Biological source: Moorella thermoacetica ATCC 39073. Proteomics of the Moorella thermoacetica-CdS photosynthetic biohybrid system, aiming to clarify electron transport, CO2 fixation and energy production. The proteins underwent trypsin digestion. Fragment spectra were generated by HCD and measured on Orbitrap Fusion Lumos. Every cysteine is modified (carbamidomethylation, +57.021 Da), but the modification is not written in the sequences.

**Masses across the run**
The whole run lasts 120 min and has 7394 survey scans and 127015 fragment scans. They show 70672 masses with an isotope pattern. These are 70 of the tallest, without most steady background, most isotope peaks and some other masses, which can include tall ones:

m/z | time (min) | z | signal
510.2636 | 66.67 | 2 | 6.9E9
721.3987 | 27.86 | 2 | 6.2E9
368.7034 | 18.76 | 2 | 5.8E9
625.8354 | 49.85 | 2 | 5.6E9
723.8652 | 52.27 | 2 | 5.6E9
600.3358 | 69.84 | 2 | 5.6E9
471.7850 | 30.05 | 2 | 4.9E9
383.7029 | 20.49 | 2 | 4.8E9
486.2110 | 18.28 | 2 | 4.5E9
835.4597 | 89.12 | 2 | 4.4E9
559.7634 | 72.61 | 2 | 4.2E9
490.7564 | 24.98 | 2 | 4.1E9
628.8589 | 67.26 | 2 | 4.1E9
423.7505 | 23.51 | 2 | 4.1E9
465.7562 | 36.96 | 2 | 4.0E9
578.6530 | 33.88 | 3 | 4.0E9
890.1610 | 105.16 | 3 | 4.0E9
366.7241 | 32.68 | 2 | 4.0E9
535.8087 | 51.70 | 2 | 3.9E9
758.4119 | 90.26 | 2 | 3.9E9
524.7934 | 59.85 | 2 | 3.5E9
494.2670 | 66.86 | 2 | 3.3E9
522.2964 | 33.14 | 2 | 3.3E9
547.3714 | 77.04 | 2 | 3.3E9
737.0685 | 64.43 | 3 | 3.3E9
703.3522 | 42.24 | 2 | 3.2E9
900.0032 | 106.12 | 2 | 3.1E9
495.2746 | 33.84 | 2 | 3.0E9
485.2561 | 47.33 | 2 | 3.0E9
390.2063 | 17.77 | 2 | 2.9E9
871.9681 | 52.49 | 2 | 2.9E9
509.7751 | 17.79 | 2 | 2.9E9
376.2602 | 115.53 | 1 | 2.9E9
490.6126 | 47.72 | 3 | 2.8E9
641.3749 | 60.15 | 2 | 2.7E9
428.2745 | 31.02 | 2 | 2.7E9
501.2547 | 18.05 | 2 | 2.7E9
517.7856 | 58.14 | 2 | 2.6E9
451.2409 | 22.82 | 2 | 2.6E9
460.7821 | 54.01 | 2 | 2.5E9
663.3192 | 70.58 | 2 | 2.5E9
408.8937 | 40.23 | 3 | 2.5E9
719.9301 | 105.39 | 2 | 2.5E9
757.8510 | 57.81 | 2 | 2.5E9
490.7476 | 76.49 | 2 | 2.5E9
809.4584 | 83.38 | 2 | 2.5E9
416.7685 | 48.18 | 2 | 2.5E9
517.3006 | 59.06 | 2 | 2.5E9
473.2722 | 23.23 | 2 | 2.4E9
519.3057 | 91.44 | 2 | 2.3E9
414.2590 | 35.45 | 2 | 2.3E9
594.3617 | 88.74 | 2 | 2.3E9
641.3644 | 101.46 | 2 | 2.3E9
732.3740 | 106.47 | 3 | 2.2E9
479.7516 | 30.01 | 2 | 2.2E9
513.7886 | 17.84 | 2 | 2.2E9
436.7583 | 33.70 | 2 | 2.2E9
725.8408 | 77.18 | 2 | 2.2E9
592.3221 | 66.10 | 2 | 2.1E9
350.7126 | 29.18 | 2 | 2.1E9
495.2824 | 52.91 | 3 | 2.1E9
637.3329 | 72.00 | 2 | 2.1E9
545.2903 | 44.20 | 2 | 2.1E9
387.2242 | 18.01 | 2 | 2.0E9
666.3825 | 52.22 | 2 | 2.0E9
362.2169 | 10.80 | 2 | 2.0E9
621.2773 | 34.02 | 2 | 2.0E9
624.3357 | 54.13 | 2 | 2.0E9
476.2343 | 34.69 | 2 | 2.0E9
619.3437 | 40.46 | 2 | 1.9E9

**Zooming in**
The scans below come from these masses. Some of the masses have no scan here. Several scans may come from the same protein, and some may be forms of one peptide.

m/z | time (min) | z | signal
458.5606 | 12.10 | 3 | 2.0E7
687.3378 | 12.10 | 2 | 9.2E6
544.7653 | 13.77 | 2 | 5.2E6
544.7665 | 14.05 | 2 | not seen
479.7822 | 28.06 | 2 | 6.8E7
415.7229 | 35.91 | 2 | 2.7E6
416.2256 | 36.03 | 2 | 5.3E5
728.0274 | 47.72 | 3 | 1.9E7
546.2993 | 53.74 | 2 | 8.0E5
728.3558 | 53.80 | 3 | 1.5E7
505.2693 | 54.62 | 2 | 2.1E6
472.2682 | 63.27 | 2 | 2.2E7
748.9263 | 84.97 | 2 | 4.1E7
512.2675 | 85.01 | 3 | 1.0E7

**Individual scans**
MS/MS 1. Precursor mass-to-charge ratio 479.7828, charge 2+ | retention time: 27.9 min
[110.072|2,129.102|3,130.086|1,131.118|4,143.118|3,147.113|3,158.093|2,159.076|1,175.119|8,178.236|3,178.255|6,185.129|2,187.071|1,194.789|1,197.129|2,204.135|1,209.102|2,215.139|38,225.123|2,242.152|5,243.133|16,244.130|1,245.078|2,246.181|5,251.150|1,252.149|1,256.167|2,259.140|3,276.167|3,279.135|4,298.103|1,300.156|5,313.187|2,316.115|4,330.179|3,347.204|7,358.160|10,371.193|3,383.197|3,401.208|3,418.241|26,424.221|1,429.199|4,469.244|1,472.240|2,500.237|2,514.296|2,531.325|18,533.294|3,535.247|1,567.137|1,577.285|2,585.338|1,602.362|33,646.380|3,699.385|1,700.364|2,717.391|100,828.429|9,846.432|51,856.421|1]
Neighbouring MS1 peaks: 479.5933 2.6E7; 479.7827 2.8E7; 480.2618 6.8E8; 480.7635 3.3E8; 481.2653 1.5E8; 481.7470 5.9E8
Explained peaks:
- 147.113: y1+ +K
- 246.181: y2+ +V
- 533.294: y5+ +ATD
- 646.380: y6+ +L
- 242.152: b2+ +LQ
- 313.187: b3+ +A
- 129.102: y1-H2O+
- 130.086: y1-NH3+
- 225.123: b2-NH3+
Likeliest peptide: LQALATDVK
Reliability: low
Protein: Haloacid dehalogenase-like hydrolase (Moth_1135, Q2RJE0), if the peptide is right
Looks chimeric with: IEDALAATR (2+), giving y1+ 175.119, b2+ 243.133, y2+ 276.167, y3+ 347.204, b3+ 358.160, y4+ 418.241, b4+ 429.199, y5+ 531.325, y6+ 602.362, y7+ 717.391, y8+ 846.432

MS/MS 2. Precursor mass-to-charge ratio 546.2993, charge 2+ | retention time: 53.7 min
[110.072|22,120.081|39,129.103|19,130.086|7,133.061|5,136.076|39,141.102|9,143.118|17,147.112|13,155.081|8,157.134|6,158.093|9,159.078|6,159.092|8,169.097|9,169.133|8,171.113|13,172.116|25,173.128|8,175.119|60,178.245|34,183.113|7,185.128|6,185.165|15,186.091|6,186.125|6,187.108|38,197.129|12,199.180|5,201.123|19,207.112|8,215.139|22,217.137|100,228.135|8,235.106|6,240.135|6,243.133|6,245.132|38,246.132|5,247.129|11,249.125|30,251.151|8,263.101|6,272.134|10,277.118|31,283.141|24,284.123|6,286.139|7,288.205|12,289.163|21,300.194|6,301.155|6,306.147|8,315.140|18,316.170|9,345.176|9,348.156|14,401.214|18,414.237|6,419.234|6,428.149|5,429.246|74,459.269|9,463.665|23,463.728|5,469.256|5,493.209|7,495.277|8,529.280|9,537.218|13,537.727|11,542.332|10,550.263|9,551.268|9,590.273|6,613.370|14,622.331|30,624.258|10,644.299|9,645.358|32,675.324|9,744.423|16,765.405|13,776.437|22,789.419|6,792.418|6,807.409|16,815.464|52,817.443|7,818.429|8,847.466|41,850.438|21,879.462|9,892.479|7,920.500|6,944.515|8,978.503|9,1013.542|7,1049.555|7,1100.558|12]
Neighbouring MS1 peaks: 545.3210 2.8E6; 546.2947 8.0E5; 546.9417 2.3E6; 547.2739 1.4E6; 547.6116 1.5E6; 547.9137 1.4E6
Explained peaks:
- 147.112: y1+ +K
- 429.246: y4+ +PGQ
- 542.332: y5+ +L
- 613.370: y6+ +A
- 776.437: y7+ +Y
- 847.466: y8+ +A
- 245.132: b2+ +ML
- 316.170: b3+ +A
- 550.263: b5+ +YA
- 817.443: b8+ +LPG
- 129.103: y1-H2O+
- 130.086: y1-NH3+
- 217.137: a2+
- 283.141: int. PGQ
- 306.147: int. AYA
- 136.076: imm Y
Likeliest peptide: MLAYALPGQK
Reliability: very high
Protein: Haloacid dehalogenase-like hydrolase (Moth_1135, Q2RJE0)

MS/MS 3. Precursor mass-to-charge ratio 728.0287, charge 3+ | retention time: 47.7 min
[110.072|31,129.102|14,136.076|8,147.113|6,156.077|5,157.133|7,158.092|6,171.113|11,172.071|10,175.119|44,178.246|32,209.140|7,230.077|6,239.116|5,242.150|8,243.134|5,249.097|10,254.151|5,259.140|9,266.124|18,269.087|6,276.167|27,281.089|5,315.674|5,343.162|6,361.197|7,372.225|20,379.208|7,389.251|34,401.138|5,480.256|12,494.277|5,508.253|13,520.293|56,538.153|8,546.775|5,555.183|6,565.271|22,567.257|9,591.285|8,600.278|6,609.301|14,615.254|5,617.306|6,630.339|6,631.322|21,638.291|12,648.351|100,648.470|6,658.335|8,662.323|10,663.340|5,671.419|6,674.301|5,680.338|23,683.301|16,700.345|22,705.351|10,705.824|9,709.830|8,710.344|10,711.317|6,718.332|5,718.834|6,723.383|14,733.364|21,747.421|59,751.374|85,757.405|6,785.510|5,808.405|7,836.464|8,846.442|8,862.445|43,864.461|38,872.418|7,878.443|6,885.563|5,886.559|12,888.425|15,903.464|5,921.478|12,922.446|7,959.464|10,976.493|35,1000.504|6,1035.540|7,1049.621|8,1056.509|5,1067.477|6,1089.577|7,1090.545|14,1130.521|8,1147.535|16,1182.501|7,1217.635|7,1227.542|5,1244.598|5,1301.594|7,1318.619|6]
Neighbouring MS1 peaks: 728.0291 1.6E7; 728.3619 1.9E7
Explained peaks:
- 175.119: y1+ +R
- 276.167: y2+ +T
- 389.251: y3+ +L
- 520.293: y4+ +M
- 648.351: y5+ +Q
- 747.421: y6+ +V
- 862.445: y7+ +D
- 976.493: y8+ +N
- 1318.619: y12+
- 171.113: b2+ +LG
- 242.150: b3+ +A
- 508.253: b5+ +EH
- 609.301: b6+ +T
- 680.338: b7+ +A
- 751.374: b8+ +A
- 864.461: b9+ +I
- 921.478: b10+ +G
- 546.775: b12++ +NG
- 718.332: b15++ +NND
- 158.092: y1-NH3+
- 259.140: y2-NH3+
- 372.225: y3-NH3+
- 630.339: y5-H2O+
- 631.322: y5-NH3+
- 315.674: y5-H2O++
- 959.464: y8-NH3+
- 1130.521: y10-NH3+
- 565.271: y10-H2O++
- 1301.594: y12-NH3+
- 591.285: b6-H2O+
- 662.323: b7-H2O+
- 733.364: b8-H2O+
- 846.442: b9-H2O+
- 903.464: b10-H2O+
- 480.256: a5+
- 723.383: a8+
- 836.464: a9+
- 172.071: int. GN
- 230.077: int. ND
- 239.116: int. HT
- 343.162: int. DVQ
- 110.072: imm H
- 718.834: b15++ 13C
Likeliest peptide: LGAEHTAAIGNGNNDVQMLTR
Reliability: very high
Protein: Haloacid dehalogenase-like hydrolase (Moth_1135, Q2RJE0)

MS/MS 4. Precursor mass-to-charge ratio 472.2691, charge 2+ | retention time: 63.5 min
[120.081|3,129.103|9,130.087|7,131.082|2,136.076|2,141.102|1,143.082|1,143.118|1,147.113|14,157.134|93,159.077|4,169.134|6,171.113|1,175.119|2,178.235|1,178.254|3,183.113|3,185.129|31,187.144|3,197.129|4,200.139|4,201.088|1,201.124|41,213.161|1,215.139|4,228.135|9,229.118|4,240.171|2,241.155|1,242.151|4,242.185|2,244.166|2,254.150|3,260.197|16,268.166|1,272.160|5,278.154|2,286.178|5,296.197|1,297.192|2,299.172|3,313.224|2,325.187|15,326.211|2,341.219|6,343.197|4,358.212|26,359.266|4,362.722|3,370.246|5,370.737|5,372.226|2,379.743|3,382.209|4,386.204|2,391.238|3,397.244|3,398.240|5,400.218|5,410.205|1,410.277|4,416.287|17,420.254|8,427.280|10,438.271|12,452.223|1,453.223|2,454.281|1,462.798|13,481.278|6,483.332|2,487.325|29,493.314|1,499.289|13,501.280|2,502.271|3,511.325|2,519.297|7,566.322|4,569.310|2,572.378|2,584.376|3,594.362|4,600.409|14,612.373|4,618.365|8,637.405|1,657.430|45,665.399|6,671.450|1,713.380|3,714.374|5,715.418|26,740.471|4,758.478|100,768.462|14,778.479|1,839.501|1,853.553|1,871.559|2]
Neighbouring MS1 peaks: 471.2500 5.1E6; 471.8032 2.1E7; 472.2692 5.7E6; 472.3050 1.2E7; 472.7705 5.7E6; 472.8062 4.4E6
Explained peaks:
- 147.113: y1+ +K
- 278.154: y2+ +M
- 391.238: y3+ +L
- 519.297: y4+ +Q
- 618.365: y5+ +V
- 715.418: y6+ +P
- 358.212: y6++
- 229.118: b2+ +DL
- 129.103: y1-H2O+
- 130.087: y1-NH3+
- 502.271: y4-NH3+
- 201.124: a2+
Likeliest peptide: DLPVQLMK
Reliability: very high
Protein: Haloacid dehalogenase-like hydrolase (Moth_1135, Q2RJE0)
Looks chimeric with: ALTGLAGVLK (2+), giving b2+ 185.129, y2+ 260.197, b3+ 286.178, b4+ 343.197, y3+ 359.266, y4+ 416.287, y5+ 487.325, y6+ 600.409, y7+ 657.430, y8+ 758.478, y9+ 871.559

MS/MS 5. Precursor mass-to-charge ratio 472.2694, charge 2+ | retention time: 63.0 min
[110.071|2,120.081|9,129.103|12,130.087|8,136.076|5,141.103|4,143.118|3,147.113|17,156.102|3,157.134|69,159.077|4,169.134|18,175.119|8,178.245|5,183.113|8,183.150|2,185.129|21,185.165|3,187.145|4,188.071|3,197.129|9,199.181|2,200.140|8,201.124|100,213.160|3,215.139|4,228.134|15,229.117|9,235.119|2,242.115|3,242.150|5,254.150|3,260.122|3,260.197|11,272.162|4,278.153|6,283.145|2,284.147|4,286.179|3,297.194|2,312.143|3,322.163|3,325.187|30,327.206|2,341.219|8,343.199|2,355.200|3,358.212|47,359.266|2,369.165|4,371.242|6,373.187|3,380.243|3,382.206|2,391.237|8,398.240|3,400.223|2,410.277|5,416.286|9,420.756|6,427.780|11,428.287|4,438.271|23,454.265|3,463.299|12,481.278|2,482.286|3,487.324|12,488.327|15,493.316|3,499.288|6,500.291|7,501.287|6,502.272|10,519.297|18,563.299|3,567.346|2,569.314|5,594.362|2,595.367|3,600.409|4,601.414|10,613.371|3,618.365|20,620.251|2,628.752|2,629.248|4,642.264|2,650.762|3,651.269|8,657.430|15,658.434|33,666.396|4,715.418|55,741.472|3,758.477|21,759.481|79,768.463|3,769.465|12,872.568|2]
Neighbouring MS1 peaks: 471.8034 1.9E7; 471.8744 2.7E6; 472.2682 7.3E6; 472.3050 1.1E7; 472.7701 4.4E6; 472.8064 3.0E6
The same precursor as scan 4. Recurring here: scan 4's b2+, y1+, y2+, y3+, y4+, y5+, y6+ and y6++.
Explained peaks:
- 147.113: y1+ +K
- 278.153: y2+ +M
- 391.237: y3+ +L
- 519.297: y4+ +Q
- 618.365: y5+ +V
- 715.418: y6+ +P
- 358.212: y6++
- 229.117: b2+ +DL
- 129.103: y1-H2O+
- 130.087: y1-NH3+
- 501.287: y4-H2O+
- 502.272: y4-NH3+
- 201.124: a2+
- 325.187: int. PVQ
- 341.219: int. VQL
- 438.271: int. LPVQ
- 569.314: int. PVQLM
Likeliest peptide: DLPVQLMK
Reliability: very high
Protein: Haloacid dehalogenase-like hydrolase (Moth_1135, Q2RJE0)
Looks chimeric with: ALTGLAGVLK (2+), giving b2+ 185.129, y2+ 260.197, b3+ 286.179, b4+ 343.199, y3+ 359.266, y4+ 416.286, y5+ 487.324, y6+ 600.409, y7+ 657.430, y8+ 758.477

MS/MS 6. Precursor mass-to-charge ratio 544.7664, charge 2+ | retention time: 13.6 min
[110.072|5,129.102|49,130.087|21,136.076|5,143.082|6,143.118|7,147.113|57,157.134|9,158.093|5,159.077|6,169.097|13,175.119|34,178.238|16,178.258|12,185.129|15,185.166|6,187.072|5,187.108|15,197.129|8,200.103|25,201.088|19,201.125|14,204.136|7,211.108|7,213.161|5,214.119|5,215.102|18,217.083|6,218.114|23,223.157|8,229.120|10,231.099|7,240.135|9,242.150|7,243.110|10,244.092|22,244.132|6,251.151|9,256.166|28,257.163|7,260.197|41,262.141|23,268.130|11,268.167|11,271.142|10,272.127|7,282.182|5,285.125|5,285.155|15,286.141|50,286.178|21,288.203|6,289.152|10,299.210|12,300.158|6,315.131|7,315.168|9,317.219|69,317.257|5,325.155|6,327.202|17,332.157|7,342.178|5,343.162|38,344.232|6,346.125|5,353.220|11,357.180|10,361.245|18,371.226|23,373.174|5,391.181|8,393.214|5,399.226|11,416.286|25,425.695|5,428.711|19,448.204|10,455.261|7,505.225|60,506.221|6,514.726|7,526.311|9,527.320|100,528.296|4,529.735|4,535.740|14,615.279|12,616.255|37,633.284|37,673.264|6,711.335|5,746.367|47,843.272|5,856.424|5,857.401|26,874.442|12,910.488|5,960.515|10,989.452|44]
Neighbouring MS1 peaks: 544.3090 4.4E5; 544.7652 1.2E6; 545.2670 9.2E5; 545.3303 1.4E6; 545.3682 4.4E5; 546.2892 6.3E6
Explained peaks:
- 147.113: y1+ +K
- 262.141: y2+ +D
- 391.181: y3+ +E
- 448.204: y4+ +G
- 505.225: y5+ +G
- 633.284: y6+ +Q
- 746.367: y7+ +L
- 989.452: y9+ +DQ
- 215.102: b2+ +VD
- 343.162: b3+ +Q
- 129.102: y1-H2O+
- 130.087: y1-NH3+
- 244.132: y2-H2O+
- 373.174: y3-H2O+
- 615.279: y6-H2O+
- 616.255: y6-NH3+
- 856.424: y8-H2O+
- 857.401: y8-NH3+
- 428.711: y8-H2O++
- 325.155: b3-H2O+
- 187.108: a2+
- 315.168: a3+
- 243.110: int. QGG
- 244.092: int. GGE
- 357.180: int. DQL
Likeliest peptide: VDQLQGGEDK
Reliability: very high
Protein: Haloacid dehalogenase-like hydrolase (Moth_1135, Q2RJE0)

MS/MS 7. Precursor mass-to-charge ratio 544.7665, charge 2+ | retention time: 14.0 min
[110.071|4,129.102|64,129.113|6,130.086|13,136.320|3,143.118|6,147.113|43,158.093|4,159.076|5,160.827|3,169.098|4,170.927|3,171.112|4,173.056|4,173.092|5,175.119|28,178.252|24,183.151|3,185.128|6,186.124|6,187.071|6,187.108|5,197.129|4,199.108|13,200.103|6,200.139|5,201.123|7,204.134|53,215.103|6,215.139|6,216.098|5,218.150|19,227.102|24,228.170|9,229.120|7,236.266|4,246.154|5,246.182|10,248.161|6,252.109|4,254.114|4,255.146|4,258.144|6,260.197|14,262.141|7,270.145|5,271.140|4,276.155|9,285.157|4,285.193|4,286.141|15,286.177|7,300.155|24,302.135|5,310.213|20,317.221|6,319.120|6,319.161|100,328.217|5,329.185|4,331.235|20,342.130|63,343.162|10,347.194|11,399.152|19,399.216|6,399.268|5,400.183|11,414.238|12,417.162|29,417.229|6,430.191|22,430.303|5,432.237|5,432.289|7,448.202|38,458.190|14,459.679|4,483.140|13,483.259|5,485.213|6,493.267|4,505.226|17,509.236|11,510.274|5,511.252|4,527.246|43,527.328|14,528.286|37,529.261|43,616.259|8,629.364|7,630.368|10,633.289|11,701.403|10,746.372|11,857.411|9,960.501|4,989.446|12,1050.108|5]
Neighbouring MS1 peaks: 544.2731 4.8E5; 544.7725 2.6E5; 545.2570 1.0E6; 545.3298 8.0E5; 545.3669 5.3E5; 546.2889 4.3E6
Same precursor as scan 6 and at about the same time. Recurring here: that scan's b3+, y1+, y2+, y4+, y5+, y6+, y7+ and y9+.
Explained peaks:
- 147.113: y1+ +K
- 262.141: y2+ +D
- 448.202: y4+ +GE
- 505.226: y5+ +G
- 633.289: y6+ +Q
- 746.372: y7+ +L
- 989.446: y9+ +DQ
- 215.103: b2+ +VD
- 343.162: b3+ +Q
- 129.102: y1-H2O+
- 130.086: y1-NH3+
- 430.191: y4-H2O+
- 616.259: y6-NH3+
- 857.411: y8-NH3+
- 187.108: a2+
Likeliest peptide: VDQLQGGEDK
Reliability: very high
Protein: Haloacid dehalogenase-like hydrolase (Moth_1135, Q2RJE0)

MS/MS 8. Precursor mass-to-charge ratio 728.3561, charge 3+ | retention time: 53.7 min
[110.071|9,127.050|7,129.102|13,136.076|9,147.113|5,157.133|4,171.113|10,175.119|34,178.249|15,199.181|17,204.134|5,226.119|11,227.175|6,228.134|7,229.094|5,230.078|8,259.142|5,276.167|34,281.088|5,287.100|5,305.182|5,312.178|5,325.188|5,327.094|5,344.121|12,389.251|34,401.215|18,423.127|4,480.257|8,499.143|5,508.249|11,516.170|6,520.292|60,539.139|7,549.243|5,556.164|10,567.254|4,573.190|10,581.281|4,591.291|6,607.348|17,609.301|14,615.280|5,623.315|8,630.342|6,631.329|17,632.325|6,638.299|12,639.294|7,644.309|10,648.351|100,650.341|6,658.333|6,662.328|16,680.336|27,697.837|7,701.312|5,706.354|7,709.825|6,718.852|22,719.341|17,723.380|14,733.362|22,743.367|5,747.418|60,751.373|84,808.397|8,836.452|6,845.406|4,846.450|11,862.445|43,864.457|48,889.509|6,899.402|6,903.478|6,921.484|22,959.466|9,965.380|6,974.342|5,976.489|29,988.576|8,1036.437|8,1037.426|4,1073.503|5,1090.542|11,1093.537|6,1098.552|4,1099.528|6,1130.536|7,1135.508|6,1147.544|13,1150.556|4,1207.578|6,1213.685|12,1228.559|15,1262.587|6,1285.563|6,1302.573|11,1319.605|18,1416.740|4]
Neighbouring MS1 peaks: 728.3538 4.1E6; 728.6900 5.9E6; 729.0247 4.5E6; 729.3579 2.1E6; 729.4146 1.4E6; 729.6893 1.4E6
Compared with scan 3, the neutral mass is about 0.98 Da heavier. Shared peaks include that scan's y1+, y2+, y3+, y4+, y5+, y6+, y7+ and y8+. Shifted by that mass: scan 3's y12+ to 1319.605.
Explained peaks:
- 175.119: y1+ +R
- 276.167: y2+ +T
- 389.251: y3+ +L
- 520.292: y4+ +M
- 648.351: y5+ +Q
- 747.418: y6+ +V
- 862.445: y7+ +D
- 976.489: y8+ +N
- 1090.542: y9+ +N
- 1147.544: y10+ +G
- 1262.587: y11+ +N(+0.98)
- 1319.605: y12+ +G
- 171.113: b2+ +LG
- 508.249: b5+ +AEH
- 609.301: b6+ +T
- 680.336: b7+ +A
- 751.373: b8+ +A
- 864.457: b9+ +I
- 921.484: b10+ +G
- 1093.537: b12+ +N(+0.98)G
- 1207.578: b13+ +N
- 259.142: y2-NH3+
- 630.342: y5-H2O+
- 631.329: y5-NH3+
- 959.466: y8-NH3+
- 1073.503: y9-NH3+
- 1130.536: y10-NH3+
- 1302.573: y12-NH3+
- 743.367: y14-H2O++
- 591.291: b6-H2O+
- 662.328: b7-H2O+
- 733.362: b8-H2O+
- 846.450: b9-H2O+
- 903.478: b10-H2O+
- 709.825: b15-H2O++
- 480.257: a5+
- 723.380: a8+
- 228.134: int. VQ
- 229.094: int. NN
- 230.078: int. ND
- 287.100: int. N(+0.98)GN
- 344.121: int. NND
- 110.071: imm H
Likeliest peptide: LGAEHTAAIGN(+0.98)GNNDVQMLTR
Reliability: very high
Protein: Haloacid dehalogenase-like hydrolase (Moth_1135, Q2RJE0)

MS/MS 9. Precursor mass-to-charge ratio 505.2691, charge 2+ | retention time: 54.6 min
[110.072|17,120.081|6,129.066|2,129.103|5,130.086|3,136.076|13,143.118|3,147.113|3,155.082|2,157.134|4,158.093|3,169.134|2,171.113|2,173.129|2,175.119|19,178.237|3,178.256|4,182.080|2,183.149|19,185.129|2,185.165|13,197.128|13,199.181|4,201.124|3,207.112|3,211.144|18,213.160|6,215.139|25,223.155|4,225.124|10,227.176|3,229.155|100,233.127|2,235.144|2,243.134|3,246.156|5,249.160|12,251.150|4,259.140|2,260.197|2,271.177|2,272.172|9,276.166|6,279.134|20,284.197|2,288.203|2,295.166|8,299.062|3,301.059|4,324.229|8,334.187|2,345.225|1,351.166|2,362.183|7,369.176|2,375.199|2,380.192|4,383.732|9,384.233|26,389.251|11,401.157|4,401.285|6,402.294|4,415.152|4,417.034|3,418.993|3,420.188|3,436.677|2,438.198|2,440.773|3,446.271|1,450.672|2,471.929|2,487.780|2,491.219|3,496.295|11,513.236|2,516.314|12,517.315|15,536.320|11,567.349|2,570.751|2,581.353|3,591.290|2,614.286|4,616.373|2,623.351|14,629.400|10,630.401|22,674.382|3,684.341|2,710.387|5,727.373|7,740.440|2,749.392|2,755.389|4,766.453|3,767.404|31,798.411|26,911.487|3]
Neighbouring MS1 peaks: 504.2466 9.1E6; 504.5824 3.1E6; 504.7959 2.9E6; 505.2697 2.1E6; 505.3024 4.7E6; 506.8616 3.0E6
Explained peaks:
- 175.119: y1+ +R
- 276.166: y2+ +T
- 389.251: y3+ +L
- 536.320: y4+ +F
- 623.351: y5+ +S
- 710.387: y6+ +S
- 767.404: y7+ +G
- 243.134: b2+ +EL
- 158.093: y1-NH3+
- 259.140: y2-NH3+
- 749.392: y7-H2O+
- 375.199: y7-H2O++
- 225.124: b2-H2O+
- 369.176: b4-H2O+
- 215.139: a2+
- 120.081: imm F
Likeliest peptide: ELGSSFLTR
Reliability: very high
Protein: Uncharacterized protein (Moth_2234, Q2RGB8)
Looks chimeric with: ELHIDILR (2+), giving y2+ 288.203, b3+ 380.192, y3+ 401.285, y4+ 516.314, y5+ 629.400, y6+ 766.453

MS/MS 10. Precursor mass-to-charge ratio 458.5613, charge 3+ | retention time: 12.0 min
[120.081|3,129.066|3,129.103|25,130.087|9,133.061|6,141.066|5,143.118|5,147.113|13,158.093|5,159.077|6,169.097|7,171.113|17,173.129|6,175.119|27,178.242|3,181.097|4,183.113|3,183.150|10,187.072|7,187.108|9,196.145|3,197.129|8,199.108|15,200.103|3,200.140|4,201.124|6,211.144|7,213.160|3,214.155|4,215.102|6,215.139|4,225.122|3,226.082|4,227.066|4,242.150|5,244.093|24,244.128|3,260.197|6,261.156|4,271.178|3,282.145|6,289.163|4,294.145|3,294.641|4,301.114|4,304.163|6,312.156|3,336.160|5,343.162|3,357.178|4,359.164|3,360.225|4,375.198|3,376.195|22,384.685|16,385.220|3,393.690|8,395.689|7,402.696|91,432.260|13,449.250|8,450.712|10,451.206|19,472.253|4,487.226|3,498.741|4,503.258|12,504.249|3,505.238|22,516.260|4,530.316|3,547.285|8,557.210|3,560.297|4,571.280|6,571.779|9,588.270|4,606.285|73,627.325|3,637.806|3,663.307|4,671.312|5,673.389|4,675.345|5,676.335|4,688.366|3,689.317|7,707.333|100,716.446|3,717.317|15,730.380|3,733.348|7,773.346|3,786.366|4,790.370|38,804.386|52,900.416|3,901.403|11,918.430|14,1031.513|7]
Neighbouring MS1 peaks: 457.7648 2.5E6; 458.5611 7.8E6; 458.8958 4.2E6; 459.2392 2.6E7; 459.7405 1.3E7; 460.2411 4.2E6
Against scan 7, the neutral mass is about 285.14 Da heavier. Shared peaks include that scan's b2+ and b3+. Shifted by that mass: scan 7's y1+ to 432.260 (y3+ here), y2+ to 547.285 (y4+ here), y4+ to 733.348 (y6+ here), y5+ to 790.370 (y7+ here), y6+ to 918.430 (y8+ here).
Explained peaks:
- 175.119: y1+ +R
- 304.163: y2+ +E
- 432.260: y3+ +K
- 547.285: y4+ +D
- 733.348: y6+ +GE
- 790.370: y7+ +G
- 395.689: y7++
- 918.430: y8+ +Q
- 1031.513: y9+ +L
- 516.260: y9++
- 637.806: y11++ +DQ
- 215.102: b2+ +VD
- 343.162: b3+ +Q
- 158.093: y1-NH3+
- 773.346: y7-NH3+
- 900.416: y8-H2O+
- 901.403: y8-NH3+
- 450.712: y8-H2O++
- 451.206: y8-NH3++
- 571.280: y10-H2O++
- 571.779: y10-NH3++
- 187.108: a2+
- 226.082: int. GGE-H2O
- 244.093: int. GGE
- 357.178: int. DQL
Likeliest peptide: VDQLQGGEDKER
Reliability: very high
Protein: Haloacid dehalogenase-like hydrolase (Moth_1135, Q2RJE0)
Looks chimeric with: IPTTESGGR (2+), giving b2+ 211.144, y3+ 289.163, y4+ 376.195, y5+ 505.238, y6+ 606.285, y7+ 707.333, y8+ 804.386

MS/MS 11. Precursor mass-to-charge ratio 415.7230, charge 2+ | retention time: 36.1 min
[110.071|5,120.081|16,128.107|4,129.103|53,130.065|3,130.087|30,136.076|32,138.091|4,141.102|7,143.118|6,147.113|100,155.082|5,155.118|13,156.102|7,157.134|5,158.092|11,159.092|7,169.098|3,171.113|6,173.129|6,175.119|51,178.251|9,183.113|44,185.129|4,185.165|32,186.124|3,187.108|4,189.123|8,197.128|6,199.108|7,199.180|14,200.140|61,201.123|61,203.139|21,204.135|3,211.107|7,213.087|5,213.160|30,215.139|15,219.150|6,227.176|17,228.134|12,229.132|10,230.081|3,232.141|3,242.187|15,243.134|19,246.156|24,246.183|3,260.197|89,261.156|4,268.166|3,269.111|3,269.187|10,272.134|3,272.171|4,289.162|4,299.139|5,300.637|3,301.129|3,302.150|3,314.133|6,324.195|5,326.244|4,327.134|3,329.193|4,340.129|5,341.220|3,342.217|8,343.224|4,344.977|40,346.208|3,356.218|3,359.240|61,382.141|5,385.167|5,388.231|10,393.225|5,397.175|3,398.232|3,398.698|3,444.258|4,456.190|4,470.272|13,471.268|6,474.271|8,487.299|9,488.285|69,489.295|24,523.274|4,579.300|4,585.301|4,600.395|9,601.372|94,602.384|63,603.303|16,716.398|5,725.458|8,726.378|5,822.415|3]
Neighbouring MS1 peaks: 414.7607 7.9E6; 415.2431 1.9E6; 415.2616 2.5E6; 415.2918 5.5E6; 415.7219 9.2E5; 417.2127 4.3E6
Explained peaks:
- 175.119: y1+ +R
- 246.156: y2+ +A
- 359.240: y3+ +L
- 474.271: y4+ +D
- 716.398: y6+ +LE
- 228.134: b2+ +NL
- 158.092: y1-NH3+
- 229.132: y2-NH3+
- 342.217: y3-NH3+
- 585.301: y5-H2O+
- 211.107: b2-NH3+
- 200.140: a2+
Likeliest peptide: NLEDLAR
Reliability: very high
Protein: Uncharacterized protein (Moth_2234, Q2RGB8)
Looks chimeric with: NILVVGGR (2+), giving y2+ 232.141, y3+ 289.162, b3+ 341.220, y4+ 388.231, y5+ 487.299

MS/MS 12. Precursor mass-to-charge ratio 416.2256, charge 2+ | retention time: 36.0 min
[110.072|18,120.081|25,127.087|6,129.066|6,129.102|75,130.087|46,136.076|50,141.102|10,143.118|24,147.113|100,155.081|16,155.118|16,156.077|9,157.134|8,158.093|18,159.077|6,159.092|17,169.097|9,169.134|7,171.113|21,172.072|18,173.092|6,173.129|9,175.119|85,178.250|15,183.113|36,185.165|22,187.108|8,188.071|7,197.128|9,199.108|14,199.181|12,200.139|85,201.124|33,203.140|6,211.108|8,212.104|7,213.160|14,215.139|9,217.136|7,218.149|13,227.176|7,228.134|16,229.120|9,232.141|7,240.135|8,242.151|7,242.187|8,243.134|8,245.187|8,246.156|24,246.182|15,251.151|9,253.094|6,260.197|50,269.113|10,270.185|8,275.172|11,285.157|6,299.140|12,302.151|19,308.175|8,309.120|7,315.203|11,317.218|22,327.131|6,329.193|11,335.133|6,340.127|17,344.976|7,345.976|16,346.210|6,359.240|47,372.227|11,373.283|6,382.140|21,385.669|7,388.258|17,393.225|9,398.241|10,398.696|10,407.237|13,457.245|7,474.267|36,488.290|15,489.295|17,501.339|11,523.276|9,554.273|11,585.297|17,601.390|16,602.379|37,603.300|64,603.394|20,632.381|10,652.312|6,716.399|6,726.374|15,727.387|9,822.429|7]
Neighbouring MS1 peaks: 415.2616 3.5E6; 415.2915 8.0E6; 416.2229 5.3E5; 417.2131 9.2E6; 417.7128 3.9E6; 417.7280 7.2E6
Explained peaks:
- 175.119: y1+ +R
- 246.156: y2+ +A
- 359.240: y3+ +L
- 474.267: y4+ +D
- 716.399: y6+ +LE
- 228.134: b2+ +NL
- 158.093: y1-NH3+
- 457.245: y4-NH3+
- 211.108: b2-NH3+
- 200.139: a2+
Likeliest peptide: NLEDLAR via the M+1 peak
Reliability: very high
Protein: Uncharacterized protein (Moth_2234, Q2RGB8)

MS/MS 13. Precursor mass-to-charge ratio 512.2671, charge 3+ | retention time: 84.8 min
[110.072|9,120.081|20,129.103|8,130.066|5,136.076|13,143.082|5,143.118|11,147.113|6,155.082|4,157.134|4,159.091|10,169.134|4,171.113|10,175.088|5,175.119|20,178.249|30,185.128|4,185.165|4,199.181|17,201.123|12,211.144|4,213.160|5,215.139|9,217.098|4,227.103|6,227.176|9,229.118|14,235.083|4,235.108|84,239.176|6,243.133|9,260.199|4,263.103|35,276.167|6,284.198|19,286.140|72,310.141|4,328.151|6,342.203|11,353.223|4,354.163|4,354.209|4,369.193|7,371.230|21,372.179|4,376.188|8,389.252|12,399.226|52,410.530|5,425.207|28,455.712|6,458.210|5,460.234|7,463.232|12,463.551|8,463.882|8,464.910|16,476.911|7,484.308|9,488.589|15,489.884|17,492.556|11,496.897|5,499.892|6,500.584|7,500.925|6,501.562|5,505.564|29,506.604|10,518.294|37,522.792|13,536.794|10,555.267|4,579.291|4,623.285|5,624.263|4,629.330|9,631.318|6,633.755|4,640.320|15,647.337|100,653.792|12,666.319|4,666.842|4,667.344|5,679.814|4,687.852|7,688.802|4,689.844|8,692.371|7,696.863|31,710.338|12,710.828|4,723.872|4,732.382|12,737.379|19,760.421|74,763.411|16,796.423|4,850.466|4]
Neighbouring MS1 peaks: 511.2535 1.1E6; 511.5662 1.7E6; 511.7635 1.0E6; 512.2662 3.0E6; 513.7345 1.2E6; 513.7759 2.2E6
Explained peaks: no ion series assigned
Likeliest peptide: unidentified

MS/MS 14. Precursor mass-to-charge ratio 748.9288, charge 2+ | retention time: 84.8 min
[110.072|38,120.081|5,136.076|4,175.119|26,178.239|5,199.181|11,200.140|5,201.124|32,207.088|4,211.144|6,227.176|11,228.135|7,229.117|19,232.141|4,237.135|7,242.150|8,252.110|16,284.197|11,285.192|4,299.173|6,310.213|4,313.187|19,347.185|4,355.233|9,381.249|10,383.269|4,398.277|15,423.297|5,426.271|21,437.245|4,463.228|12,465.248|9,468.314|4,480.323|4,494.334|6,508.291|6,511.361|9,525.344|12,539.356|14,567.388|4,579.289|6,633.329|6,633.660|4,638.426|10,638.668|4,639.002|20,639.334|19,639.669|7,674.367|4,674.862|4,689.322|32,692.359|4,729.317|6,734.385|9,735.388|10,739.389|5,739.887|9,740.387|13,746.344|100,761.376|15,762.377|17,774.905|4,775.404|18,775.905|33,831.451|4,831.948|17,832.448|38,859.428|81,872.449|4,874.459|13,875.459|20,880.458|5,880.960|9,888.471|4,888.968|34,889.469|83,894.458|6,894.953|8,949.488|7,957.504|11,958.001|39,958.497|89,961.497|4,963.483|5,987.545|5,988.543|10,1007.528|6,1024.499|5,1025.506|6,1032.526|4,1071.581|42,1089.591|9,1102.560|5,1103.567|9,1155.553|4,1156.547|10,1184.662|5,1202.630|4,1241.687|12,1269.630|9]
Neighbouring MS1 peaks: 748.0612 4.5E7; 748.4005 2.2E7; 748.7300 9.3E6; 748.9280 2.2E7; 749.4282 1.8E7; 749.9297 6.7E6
Explained peaks:
- 175.119: y1+ +R
- 232.141: y2+ +G
- 463.228: y5+ +GSS
- 689.322: y7+ +PE
- 746.344: y8+ +G
- 859.428: y9+ +L
- 958.497: y10+ +V
- 1071.581: y11+ +L
- 1184.662: y12+ +L
- 1241.687: y13+ +G
- 313.187: b4+
- 426.271: b5+ +L
- 539.356: b6+ +L
- 638.426: b7+ +V
- 729.317: y8-NH3+
- 285.192: a4+
- 398.277: a5+
- 511.361: a6+
- 242.150: int. ALG
- 284.197: int. LGL
- 355.233: int. ALGL
- 383.269: int. GLLV
Likeliest peptide: AALGLLVLGPEGSSGR
Reliability: moderate
Runners-up: AALGILVLGPEGSSGR (very low)
Mass alone cannot separate the I and L versions.
Protein: Haloacid dehalogenase-like hydrolase (Moth_1135, Q2RJE0)
Looks chimeric with: DLVHNLAMQVAASRPEYVAR (3+), giving b2+ 229.117, b4+ 465.248, y4+ 508.291, b5+ 579.289, y6+ 734.385

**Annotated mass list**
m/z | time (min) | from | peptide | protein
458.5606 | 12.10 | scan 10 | VDQLQGGEDKER | Haloacid dehalogenase-like hydrolase (Q2RJE0)
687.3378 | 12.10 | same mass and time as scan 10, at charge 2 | VDQLQGGEDKER | Haloacid dehalogenase-like hydrolase (Q2RJE0)
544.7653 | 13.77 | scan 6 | VDQLQGGEDK | Haloacid dehalogenase-like hydrolase (Q2RJE0)
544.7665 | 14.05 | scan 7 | VDQLQGGEDK | Haloacid dehalogenase-like hydrolase (Q2RJE0)
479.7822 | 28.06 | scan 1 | LQALATDVK (uncertain) | Haloacid dehalogenase-like hydrolase (Q2RJE0), if the peptide is right
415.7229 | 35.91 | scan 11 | NLEDLAR | Uncharacterized protein (Q2RGB8)
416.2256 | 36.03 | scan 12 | NLEDLAR via the M+1 peak | Uncharacterized protein (Q2RGB8)
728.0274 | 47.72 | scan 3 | LGAEHTAAIGNGNNDVQMLTR | Haloacid dehalogenase-like hydrolase (Q2RJE0)
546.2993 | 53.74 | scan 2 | MLAYALPGQK | Haloacid dehalogenase-like hydrolase (Q2RJE0)
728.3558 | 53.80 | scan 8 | LGAEHTAAIGN(+0.98)GNNDVQMLTR | Haloacid dehalogenase-like hydrolase (Q2RJE0)
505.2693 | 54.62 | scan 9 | ELGSSFLTR | Uncharacterized protein (Q2RGB8)
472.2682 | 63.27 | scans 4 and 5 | DLPVQLMK | Haloacid dehalogenase-like hydrolase (Q2RJE0)
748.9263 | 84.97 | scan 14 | AALGLLVLGPEGSSGR (I or L uncertain) | Haloacid dehalogenase-like hydrolase (Q2RJE0)
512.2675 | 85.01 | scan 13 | unassigned | -

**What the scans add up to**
- Scans 2, 3, 4, 5, 6, 7, 8, 10 and 14: 6 peptides of Haloacid dehalogenase-like hydrolase (Moth_1135, Q2RJE0). These scans cover residues 1-10, 64-83 and 88-124 of its 155 residues. Scan 1 may belong here too.
- Scans 9, 11 and 12: 2 peptides of Uncharacterized protein (Moth_2234, Q2RGB8). These scans cover residues 188-196 and 281-287 of its 325 residues.